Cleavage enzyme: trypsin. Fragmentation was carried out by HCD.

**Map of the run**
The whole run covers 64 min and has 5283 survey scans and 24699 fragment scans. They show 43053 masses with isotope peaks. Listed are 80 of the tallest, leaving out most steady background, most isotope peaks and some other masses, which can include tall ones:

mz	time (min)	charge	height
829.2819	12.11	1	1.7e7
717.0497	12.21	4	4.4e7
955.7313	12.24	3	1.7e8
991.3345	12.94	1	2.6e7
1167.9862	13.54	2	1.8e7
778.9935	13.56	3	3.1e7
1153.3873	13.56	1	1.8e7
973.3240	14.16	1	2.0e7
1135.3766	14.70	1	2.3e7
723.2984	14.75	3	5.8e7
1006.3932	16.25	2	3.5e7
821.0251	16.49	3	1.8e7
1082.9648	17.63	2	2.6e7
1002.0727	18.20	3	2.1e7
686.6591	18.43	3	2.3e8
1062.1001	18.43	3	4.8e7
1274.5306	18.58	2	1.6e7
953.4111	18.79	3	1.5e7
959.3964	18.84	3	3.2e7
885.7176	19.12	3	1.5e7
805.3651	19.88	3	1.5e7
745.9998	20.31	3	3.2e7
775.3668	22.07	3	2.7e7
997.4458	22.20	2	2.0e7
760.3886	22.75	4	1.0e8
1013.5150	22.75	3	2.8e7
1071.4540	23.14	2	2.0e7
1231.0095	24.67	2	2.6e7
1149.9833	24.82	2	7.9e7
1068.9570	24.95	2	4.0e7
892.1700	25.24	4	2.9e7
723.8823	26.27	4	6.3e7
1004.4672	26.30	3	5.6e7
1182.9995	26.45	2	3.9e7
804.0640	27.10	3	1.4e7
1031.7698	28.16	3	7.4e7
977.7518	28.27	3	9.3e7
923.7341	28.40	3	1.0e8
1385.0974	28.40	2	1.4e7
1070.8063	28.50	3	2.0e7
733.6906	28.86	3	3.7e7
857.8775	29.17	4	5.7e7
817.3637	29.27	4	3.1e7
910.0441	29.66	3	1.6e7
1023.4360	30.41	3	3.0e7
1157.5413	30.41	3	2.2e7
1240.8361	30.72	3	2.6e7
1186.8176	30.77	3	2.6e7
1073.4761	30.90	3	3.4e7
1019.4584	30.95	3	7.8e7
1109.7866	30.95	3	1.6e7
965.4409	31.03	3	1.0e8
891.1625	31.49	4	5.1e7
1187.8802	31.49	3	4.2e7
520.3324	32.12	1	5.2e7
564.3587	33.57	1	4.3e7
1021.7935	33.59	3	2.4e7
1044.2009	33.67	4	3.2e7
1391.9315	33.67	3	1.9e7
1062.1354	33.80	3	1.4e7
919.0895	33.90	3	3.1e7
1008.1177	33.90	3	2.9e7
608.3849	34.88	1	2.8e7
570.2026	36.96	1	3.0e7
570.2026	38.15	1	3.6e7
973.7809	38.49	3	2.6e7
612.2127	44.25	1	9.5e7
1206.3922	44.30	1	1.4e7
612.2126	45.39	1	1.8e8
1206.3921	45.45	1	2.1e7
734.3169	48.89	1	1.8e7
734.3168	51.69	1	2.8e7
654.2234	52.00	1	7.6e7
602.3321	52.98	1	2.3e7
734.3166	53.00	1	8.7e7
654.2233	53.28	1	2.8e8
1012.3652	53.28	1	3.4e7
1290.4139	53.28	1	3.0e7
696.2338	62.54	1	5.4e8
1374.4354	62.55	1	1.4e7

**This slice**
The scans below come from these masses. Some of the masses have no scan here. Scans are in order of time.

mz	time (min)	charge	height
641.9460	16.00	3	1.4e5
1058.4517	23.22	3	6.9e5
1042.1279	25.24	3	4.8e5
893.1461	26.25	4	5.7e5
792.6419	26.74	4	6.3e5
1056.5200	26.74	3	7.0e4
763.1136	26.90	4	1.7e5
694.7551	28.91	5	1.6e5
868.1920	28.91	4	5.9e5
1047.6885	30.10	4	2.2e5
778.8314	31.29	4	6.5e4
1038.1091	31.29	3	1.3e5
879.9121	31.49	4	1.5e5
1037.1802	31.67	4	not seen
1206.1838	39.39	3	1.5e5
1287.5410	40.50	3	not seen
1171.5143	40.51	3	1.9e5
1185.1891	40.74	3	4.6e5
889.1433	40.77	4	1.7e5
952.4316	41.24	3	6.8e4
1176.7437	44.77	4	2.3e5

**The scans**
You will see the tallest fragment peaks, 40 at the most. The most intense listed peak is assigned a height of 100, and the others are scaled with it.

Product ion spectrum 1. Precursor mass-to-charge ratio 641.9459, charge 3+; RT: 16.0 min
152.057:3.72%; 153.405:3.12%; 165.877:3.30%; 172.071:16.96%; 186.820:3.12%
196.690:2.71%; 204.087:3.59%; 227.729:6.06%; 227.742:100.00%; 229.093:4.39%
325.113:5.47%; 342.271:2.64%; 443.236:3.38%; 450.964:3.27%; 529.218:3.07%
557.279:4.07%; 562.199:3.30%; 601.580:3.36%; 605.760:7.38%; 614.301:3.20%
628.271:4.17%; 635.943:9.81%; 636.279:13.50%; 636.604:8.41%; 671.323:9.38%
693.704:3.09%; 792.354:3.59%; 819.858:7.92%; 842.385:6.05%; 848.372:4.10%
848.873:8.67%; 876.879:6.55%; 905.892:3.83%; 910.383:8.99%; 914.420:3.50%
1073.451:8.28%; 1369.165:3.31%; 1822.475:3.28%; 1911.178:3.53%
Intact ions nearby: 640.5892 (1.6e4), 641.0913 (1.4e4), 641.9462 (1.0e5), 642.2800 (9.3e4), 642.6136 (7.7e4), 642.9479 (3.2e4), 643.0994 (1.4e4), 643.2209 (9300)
Annotation: 172.07 b2; 636.28 parent-H2O 3+ iso1; 635.94 parent-H2O 3+; 671.32 y9; 1073.45 y13; 819.86 y20 2+; 605.76 y14 2+; 876.88 y22 2+; 842.39 y11; 229.09 b3; 848.37 y21 2+; 557.28 y7; 443.24 y5; 614.30 y8
Peptide call: NGGGGGGSGLHC[+57.0215]AGNGGGGGGGPR
Estimated probability: 90%

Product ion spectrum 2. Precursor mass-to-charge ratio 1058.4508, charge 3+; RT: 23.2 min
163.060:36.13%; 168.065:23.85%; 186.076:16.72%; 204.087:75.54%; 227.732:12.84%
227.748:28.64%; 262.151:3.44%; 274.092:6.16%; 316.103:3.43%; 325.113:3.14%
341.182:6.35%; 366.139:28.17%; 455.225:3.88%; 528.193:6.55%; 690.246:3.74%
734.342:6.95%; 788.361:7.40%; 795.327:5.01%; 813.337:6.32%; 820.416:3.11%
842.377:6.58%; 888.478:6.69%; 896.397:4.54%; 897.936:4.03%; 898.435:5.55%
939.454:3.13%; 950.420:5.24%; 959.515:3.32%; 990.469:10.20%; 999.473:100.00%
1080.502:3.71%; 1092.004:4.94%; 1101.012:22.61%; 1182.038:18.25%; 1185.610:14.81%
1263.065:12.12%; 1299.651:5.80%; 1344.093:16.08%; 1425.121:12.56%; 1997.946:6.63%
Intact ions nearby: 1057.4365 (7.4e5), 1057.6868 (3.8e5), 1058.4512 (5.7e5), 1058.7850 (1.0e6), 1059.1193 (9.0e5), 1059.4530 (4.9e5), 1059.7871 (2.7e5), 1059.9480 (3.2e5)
Annotation: no ion series assigned
Peptide call: unidentified

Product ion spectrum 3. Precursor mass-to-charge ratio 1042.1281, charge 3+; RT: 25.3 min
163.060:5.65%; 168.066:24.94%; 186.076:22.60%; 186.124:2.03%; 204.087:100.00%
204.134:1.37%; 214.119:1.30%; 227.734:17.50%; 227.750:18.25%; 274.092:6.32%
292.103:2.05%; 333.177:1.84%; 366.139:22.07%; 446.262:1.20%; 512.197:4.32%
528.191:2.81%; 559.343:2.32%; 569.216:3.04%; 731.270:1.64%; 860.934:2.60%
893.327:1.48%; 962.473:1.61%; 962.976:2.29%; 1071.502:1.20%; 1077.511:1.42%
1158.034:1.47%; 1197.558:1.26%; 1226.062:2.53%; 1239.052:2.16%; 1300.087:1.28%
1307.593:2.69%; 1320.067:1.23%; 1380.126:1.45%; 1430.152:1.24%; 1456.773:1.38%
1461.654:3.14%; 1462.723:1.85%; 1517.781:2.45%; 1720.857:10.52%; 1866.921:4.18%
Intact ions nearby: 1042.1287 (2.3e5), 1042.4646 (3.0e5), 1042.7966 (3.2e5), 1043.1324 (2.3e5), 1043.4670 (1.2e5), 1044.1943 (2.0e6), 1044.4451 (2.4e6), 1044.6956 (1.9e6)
Annotation: 204.09 ox HexNAc; 168.07 ox HexNAc-2H2O; 186.08 ox HexNAc-H2O; 366.14 ox HexHexNAc; 1720.86 Y1; 512.20 ox HexHexNAcFuc; 1866.92 Y1+Fuc; 528.19 ox Hex2HexNAc; 860.93 Y1 2+; 1517.78 Y0; 559.34 y5; 962.98 Y2 2+ iso1; 186.12 a2; 333.18 y3; 962.47 Y2 2+; 204.13 y2; 214.12 b2; 446.26 y4
Peptide call: NVETNNSTVLIEGK carrying about 1607 Da of N-glycan of unsettled composition
Estimated probability: 90%

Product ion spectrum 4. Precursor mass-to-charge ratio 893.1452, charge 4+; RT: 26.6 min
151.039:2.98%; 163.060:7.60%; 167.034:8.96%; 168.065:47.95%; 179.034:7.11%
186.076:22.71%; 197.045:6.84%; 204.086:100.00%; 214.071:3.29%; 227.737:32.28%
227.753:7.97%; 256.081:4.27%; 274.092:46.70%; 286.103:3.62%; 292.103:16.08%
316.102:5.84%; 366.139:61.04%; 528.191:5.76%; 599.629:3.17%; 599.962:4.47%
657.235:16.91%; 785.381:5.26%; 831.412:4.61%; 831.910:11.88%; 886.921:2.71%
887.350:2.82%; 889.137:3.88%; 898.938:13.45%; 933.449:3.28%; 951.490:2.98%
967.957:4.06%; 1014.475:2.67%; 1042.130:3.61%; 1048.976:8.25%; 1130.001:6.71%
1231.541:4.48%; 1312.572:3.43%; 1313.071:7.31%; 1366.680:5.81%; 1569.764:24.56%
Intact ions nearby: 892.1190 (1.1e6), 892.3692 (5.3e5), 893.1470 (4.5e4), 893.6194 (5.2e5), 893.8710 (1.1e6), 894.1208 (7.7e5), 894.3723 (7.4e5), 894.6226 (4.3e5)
Annotation: 898.94 y16 2+; 599.96 y16 3+ iso1; 286.10 b3-H2O; 1042.13 y29 3+; 599.63 y16 3+; 887.35 b18 2+
Peptide call: SDTAAGGEC[+57.0215]AGHDSLSQEPPGC[+57.0215]SNQRPAEDLTVR
Estimated probability: 60%
Alternative assignments: something else (40%)

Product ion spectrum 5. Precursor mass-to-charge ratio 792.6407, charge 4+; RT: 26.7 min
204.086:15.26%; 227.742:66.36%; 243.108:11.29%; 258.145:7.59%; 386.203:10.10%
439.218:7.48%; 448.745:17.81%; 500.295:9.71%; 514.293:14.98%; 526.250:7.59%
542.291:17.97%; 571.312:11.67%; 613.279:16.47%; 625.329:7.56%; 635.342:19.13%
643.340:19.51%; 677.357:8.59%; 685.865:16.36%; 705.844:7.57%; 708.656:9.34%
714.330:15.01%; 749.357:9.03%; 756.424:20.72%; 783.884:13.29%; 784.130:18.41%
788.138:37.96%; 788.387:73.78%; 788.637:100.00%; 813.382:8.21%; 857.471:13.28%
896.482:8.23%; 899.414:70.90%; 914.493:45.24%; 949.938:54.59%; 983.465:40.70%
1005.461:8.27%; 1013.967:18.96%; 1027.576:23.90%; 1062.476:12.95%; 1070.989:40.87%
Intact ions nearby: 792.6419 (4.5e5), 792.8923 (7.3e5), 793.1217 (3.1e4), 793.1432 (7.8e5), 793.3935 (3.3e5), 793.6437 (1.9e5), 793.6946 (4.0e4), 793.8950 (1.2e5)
Annotation: 788.64 parent-NH3 4+ iso1; 788.39 parent-NH3 4+; 899.41 y17 2+; 949.94 y18 2+; 914.49 b10; 1070.99 y20 2+; 983.47 y9; 788.14 parent-H2O 4+; 1027.58 b11; 756.42 b8; 643.34 b7; 635.34 b13 2+; 1013.97 y19 2+; 542.29 b6; 448.75 b10-H2O 2+; 613.28 y5; 685.87 b14 2+; 714.33 y20 3+; 514.29 b11 2+; 857.47 b9; 1062.48 y20-NH3 2+; 571.31 b12 2+; 243.11 int(NQ); 386.20 b4; 749.36 y14 2+; 677.36 b14-NH3 2+; 1005.46 y19-NH3 2+; 896.48 b10-H2O; 526.25 y4; 258.15 y2-H2O; 705.84 y13 2+; 625.33 b7-H2O; 439.22 y3
Peptide call: KAADGVTLTGINQTGDQSGQNKPSSVSSYEK
Estimated probability: 99%

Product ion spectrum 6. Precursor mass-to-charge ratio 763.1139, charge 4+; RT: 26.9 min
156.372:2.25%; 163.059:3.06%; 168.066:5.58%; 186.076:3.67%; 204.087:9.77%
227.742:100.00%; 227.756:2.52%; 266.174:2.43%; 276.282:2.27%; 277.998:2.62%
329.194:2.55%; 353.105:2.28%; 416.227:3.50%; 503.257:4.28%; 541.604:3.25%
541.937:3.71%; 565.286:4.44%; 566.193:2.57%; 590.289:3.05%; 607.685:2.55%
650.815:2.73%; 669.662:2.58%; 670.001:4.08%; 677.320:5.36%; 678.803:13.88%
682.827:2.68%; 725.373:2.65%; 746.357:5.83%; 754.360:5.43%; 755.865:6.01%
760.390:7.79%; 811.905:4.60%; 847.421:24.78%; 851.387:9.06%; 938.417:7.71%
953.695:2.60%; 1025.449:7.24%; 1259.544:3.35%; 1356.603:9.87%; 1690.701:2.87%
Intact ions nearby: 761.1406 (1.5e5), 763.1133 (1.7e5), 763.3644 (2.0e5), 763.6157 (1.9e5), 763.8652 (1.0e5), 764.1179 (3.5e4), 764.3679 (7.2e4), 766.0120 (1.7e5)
Annotation: 847.42 b16 2+; 678.80 y14 2+; 1356.60 y14; 851.39 y9; 938.42 y10; 1025.45 y11; 754.36 b7-NH3; 677.32 y7; 811.91 b15 2+; 565.29 b16 3+; 503.26 y5; 541.94 b15 3+ iso1; 416.23 y4; 1259.54 y13; 541.60 b15 3+; 590.29 y6; 682.83 b13-NH3 2+; 329.19 y3
Peptide call: SSPKEELHPTTSSQLAPSFSSSSSSSSGPR
Estimated probability: 90%

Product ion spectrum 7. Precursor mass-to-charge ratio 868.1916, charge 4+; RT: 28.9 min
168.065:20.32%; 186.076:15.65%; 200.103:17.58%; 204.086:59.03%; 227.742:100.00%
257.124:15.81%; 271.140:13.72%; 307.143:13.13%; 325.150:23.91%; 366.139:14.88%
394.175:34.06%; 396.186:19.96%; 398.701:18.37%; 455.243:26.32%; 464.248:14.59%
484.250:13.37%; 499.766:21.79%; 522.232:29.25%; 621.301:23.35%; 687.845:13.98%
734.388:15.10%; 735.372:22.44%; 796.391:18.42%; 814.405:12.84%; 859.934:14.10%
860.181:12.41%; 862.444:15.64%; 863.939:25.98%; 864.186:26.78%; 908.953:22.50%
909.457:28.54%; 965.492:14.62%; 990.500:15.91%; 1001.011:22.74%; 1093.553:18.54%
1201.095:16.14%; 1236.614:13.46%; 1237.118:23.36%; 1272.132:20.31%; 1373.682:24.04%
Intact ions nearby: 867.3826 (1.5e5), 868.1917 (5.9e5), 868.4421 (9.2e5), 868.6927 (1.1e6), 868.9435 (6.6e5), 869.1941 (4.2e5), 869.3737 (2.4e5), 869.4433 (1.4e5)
Annotation: 394.18 y3; 522.23 y4; 909.46 y16 2+ iso1; 864.19 parent-NH3 4+ iso1; 863.94 parent-NH3 4+; 1373.68 y12; 325.15 b4-NH3; 1237.12 y23 2+ iso1; 621.30 y5; 1001.01 y18 2+; 908.95 y16 2+; 1272.13 y24 2+; 396.19 b5-NH3; 1093.55 y20 2+; 796.39 b9-H2O; 200.10 b2; 1201.10 y22 2+; 990.50 y8; 257.12 int(QQ); 862.44 y7; 734.39 y6; 965.49 y17 2+; 271.14 b3; 1236.61 y23 2+; 484.25 b6; 307.14 y2; 814.41 b9
Peptide call: QAAAAATQTIAASQNAAISNKNPSAQQQLVQSC[+57.0215]K
Estimated probability: 99%

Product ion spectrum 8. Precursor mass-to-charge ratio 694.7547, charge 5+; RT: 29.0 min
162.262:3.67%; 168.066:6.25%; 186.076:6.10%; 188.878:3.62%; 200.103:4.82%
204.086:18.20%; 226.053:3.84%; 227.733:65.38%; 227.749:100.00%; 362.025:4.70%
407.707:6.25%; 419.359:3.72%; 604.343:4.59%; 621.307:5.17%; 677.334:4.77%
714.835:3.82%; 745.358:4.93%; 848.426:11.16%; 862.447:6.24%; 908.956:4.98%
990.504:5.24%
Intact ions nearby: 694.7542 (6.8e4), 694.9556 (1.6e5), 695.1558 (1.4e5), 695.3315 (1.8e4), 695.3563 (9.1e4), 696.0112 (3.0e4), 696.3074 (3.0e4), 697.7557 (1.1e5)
Same neutral mass as scan 7, in a different charge state and at about the same time. The peaks in common include scan 7's b2, y5, y7, y8 and y16 2+.
Annotation: 848.43 y24 3+; 862.45 y7; 990.50 y8; 621.31 y5; 908.96 y16 2+; 200.10 b2
Peptide call: QAAAAATQTIAASQNAAISNKNPSAQQQLVQSC[+57.0215]K
Estimated probability: 60%
Alternative assignments: something else (40%)

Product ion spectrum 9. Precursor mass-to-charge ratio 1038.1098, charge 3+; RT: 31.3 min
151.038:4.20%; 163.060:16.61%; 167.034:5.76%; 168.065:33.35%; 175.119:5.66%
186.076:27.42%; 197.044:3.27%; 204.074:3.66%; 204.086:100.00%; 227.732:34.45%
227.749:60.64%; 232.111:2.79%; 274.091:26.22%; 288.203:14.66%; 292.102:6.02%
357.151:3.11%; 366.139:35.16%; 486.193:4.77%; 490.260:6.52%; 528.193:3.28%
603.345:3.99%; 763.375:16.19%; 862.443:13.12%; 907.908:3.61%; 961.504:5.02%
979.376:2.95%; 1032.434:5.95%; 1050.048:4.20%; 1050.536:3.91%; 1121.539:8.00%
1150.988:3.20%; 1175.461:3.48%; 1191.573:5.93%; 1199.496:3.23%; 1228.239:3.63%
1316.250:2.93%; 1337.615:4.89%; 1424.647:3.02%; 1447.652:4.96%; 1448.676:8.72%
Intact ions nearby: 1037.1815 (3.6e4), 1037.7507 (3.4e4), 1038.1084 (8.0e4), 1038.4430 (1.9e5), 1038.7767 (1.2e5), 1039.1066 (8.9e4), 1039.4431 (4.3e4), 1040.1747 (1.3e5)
Annotation: 763.38 y6; 288.20 y2; 862.44 y7; 1121.54 y9; 490.26 y4; 1032.43 parent-NH3 3+; 175.12 y1; 961.50 y8; 1337.62 y11; 486.19 b4; 603.35 y5; 1175.46 b21 2+; 1199.50 y21 2+; 357.15 b3; 1424.65 y12
Peptide call: NNQETKPSDDENSDNSSEC[+57.0215]VVC[+57.0215]LSDLR
Estimated probability: 99%

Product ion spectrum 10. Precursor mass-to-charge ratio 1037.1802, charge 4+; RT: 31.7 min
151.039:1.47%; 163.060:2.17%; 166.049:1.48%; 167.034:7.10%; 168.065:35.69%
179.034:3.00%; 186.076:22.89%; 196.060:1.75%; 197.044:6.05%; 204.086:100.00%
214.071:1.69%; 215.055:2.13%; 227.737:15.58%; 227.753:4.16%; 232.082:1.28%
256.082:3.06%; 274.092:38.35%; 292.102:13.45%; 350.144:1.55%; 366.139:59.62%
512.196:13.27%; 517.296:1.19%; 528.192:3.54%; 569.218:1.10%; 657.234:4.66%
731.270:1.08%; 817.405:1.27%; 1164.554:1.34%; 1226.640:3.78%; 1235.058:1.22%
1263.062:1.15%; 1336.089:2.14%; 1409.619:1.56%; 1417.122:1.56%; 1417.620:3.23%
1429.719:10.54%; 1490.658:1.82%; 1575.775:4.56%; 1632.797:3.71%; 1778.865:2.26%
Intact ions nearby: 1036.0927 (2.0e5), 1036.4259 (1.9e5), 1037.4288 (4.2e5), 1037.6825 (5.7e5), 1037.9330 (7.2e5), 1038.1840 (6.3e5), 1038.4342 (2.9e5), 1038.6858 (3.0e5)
Annotation: no ion series assigned
Peptide call: unassigned

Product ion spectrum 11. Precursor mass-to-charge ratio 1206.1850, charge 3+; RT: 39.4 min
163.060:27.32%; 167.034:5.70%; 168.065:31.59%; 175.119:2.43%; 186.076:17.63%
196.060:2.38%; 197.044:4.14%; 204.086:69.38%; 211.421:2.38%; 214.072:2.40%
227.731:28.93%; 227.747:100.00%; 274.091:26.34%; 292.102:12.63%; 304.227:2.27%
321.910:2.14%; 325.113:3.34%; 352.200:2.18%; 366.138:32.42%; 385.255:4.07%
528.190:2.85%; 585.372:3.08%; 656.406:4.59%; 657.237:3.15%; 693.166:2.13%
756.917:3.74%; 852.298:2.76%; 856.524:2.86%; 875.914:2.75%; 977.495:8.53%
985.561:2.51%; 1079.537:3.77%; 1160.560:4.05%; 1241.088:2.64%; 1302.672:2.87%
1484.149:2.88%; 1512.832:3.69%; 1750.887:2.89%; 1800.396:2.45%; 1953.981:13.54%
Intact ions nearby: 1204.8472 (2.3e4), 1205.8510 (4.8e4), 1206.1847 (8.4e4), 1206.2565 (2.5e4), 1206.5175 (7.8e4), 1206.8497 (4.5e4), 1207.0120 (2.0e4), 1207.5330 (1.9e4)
Annotation: 204.09 ox HexNAc; 366.14 ox HexHexNAc; 168.07 ox HexNAc-2H2O; 186.08 ox HexNAc-H2O; 1953.98 Y1; 977.50 Y1 2+; 656.41 y6; 385.26 y3; 585.37 y5; 1750.89 Y0; 856.52 y8; 528.19 ox Hex2HexNAc; 1241.09 Y4 2+; 985.56 y9; 175.12 y1
Peptide call: DYYPINESLASLPLR carrying about 1865 Da of N-glycan of unsettled composition, taking the precursor as the M+1 isotope peak
Estimated probability: 90%

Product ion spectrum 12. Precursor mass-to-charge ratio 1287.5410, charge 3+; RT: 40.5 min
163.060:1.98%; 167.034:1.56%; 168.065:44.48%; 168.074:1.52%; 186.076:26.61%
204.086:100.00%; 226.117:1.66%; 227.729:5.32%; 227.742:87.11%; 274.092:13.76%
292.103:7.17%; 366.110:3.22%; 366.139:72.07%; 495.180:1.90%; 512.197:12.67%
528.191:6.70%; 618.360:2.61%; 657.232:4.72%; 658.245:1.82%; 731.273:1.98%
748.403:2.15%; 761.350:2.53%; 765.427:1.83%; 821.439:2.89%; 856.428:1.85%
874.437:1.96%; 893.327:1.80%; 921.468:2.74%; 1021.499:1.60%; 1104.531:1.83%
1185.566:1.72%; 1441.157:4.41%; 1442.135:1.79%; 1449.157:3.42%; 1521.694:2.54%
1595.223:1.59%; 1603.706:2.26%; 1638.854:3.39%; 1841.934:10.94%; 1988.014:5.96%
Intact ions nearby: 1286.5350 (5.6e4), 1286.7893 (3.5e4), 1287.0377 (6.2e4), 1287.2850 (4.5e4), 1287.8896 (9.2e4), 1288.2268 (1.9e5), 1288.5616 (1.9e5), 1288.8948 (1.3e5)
Annotation: 204.09 ox HexNAc; 366.14 ox HexHexNAc; 168.07 ox HexNAc-2H2O; 186.08 ox HexNAc-H2O; 274.09 ox NeuAc-H2O; 512.20 ox HexHexNAcFuc; 1841.93 Y1; 292.10 ox NeuAc; 528.19 ox Hex2HexNAc; 657.23 ox HexHexNAcNeuAc; 1638.85 Y0; 921.47 Y1 2+; 618.36 y5; 761.35 b7; 748.40 y6-NH3; 874.44 b8; 856.43 b8-H2O; 765.43 y6; 1021.50 b9
Peptide call: MTQESALIFPFLNK plus an N-glycan near 2222 Da; its composition is open
Estimated probability: 90%

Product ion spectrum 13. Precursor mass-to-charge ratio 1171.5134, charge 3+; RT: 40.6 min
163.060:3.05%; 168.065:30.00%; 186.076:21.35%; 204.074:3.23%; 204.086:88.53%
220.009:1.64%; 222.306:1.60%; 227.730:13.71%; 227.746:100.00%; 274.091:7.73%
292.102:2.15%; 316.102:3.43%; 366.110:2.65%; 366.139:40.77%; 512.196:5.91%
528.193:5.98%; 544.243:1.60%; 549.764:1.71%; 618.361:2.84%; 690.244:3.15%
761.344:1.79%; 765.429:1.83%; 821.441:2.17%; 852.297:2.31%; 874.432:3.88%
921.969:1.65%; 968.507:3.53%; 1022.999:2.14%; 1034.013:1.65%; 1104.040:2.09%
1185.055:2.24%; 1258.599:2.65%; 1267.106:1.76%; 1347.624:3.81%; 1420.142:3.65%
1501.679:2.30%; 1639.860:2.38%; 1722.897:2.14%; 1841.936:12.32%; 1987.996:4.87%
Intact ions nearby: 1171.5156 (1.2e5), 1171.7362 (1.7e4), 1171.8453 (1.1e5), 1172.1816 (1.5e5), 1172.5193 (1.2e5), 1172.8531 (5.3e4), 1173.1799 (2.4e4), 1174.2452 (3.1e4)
Annotation: 204.09 ox HexNAc; 366.14 ox HexHexNAc; 168.07 ox HexNAc-2H2O; 186.08 ox HexNAc-H2O; 1841.94 Y1; 528.19 ox Hex2HexNAc; 512.20 ox HexHexNAcFuc; 1988.00 Y1+Fuc; 874.43 b8; 618.36 y5; 1185.06 Y4 2+; 1023.00 Y2 2+; 1104.04 Y3 2+; 765.43 y6; 761.34 b7
Peptide call: MTQESALIFPFLNK with an N-glycan of about 1874 Da, composition not settled
Estimated probability: 90%

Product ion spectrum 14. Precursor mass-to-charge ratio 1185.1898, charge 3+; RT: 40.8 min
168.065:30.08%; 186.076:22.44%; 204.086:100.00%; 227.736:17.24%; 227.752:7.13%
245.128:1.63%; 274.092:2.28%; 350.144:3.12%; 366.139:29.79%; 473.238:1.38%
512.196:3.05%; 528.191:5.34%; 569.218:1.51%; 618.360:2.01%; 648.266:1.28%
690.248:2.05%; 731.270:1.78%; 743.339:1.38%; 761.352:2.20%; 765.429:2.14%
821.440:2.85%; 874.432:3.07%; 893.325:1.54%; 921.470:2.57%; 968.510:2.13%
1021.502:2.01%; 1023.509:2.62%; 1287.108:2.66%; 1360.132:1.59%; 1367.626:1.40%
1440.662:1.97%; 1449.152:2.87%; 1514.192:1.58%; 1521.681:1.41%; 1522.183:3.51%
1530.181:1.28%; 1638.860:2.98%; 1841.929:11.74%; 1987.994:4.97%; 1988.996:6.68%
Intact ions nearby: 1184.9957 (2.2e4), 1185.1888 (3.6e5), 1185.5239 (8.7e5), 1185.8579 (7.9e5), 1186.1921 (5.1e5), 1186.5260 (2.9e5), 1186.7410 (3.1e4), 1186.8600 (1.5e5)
Annotation: 204.09 ox HexNAc; 168.07 ox HexNAc-2H2O; 366.14 ox HexHexNAc; 186.08 ox HexNAc-H2O; 1841.93 Y1; 1989.00 Y1+Fuc iso1; 528.19 ox Hex2HexNAc; 1987.99 Y1+Fuc; 874.43 b8; 512.20 ox HexHexNAcFuc; 1638.86 Y0; 921.47 Y1 2+; 761.35 b7; 765.43 y6; 1021.50 b9; 618.36 y5; 245.13 int(FP); 743.34 b7-H2O; 648.27 b6
Peptide call: MTQESALIFPFLNK with an N-glycan of about 1915 Da, composition not settled
Estimated probability: 90%

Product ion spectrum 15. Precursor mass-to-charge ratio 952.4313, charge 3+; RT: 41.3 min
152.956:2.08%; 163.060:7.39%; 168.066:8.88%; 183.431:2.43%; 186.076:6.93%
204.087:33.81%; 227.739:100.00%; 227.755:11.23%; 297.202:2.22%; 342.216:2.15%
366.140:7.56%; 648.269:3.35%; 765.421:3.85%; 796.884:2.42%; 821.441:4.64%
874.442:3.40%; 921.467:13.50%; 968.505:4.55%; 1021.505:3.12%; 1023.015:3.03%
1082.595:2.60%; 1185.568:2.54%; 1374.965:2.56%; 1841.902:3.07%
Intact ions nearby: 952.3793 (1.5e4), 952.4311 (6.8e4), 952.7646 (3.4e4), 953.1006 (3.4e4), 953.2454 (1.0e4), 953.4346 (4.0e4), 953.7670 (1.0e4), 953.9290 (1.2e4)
Annotation: 204.09 ox HexNAc; 921.47 Y1 2+; 168.07 ox HexNAc-2H2O; 366.14 ox HexHexNAc; 186.08 ox HexNAc-H2O; 765.42 y6; 874.44 b8; 648.27 b6; 1021.51 b9; 1841.90 Y1; 1023.02 Y2 2+
Peptide call: MTQESALIFPFLN[+1216.4229]K
Estimated probability: 90%

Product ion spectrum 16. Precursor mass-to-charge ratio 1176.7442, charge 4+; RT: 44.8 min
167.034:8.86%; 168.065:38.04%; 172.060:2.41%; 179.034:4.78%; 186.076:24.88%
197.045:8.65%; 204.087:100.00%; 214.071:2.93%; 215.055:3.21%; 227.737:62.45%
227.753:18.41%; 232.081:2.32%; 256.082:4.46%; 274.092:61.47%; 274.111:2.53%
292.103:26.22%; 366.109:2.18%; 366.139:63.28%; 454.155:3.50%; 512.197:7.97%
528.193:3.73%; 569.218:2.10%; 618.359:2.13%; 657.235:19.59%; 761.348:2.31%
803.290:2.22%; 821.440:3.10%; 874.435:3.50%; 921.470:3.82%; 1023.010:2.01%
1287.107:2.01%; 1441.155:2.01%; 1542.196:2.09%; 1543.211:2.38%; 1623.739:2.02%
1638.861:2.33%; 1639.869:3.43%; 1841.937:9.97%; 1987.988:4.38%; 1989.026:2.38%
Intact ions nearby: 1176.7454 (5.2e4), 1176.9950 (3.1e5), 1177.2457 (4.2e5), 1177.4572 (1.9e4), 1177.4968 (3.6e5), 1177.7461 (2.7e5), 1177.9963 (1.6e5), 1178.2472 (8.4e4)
Annotation: 204.09 ox HexNAc; 366.14 ox HexHexNAc; 274.09 ox NeuAc-H2O; 168.07 ox HexNAc-2H2O; 292.10 ox NeuAc; 186.08 ox HexNAc-H2O; 657.24 ox HexHexNAcNeuAc; 1841.94 Y1; 512.20 ox HexHexNAcFuc; 1987.99 Y1+Fuc; 921.47 Y1 2+; 528.19 ox Hex2HexNAc; 874.44 b8; 1639.87 Y0 iso1; 1638.86 Y0; 761.35 b7; 618.36 y5; 1023.01 Y2 2+
Peptide call: MTQESALIFPFLNK plus an N-glycan near 3065 Da; its composition is open
Estimated probability: 90%

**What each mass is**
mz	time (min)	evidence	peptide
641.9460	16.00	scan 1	NGGGGGGSGLHC[+57.0215]AGNGGGGGGGPR
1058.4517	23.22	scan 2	no label
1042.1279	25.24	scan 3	NVETNNSTVLIEGK with an N-glycan of about 1607 Da, composition not settled
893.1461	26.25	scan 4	SDTAAGGEC[+57.0215]AGHDSLSQEPPGC[+57.0215]SNQRPAEDLTVR (uncertain)
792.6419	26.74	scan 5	KAADGVTLTGINQTGDQSGQNKPSSVSSYEK
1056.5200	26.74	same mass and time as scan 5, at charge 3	KAADGVTLTGINQTGDQSGQNKPSSVSSYEK
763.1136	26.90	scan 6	SSPKEELHPTTSSQLAPSFSSSSSSSSGPR
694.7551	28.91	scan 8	QAAAAATQTIAASQNAAISNKNPSAQQQLVQSC[+57.0215]K (uncertain)
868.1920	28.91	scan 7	QAAAAATQTIAASQNAAISNKNPSAQQQLVQSC[+57.0215]K
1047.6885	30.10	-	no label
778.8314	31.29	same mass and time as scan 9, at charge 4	NNQETKPSDDENSDNSSEC[+57.0215]VVC[+57.0215]LSDLR
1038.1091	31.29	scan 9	NNQETKPSDDENSDNSSEC[+57.0215]VVC[+57.0215]LSDLR
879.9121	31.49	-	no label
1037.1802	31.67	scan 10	no label
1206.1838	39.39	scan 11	DYYPINESLASLPLR plus an N-glycan near 1865 Da; its composition is open, taking the precursor as the M+1 isotope peak
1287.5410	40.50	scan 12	MTQESALIFPFLNK carrying about 2222 Da of N-glycan of unsettled composition
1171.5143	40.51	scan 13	MTQESALIFPFLNK plus an N-glycan near 1874 Da; its composition is open
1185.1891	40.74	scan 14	MTQESALIFPFLNK, glycosylated (about 1915 Da of glycan, composition uncertain)
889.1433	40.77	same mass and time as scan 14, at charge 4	MTQESALIFPFLNK with an N-glycan of about 1915 Da, composition not settled
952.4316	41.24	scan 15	MTQESALIFPFLN[+1216.4229]K
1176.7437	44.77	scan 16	MTQESALIFPFLNK, glycosylated (about 3065 Da of glycan, composition uncertain)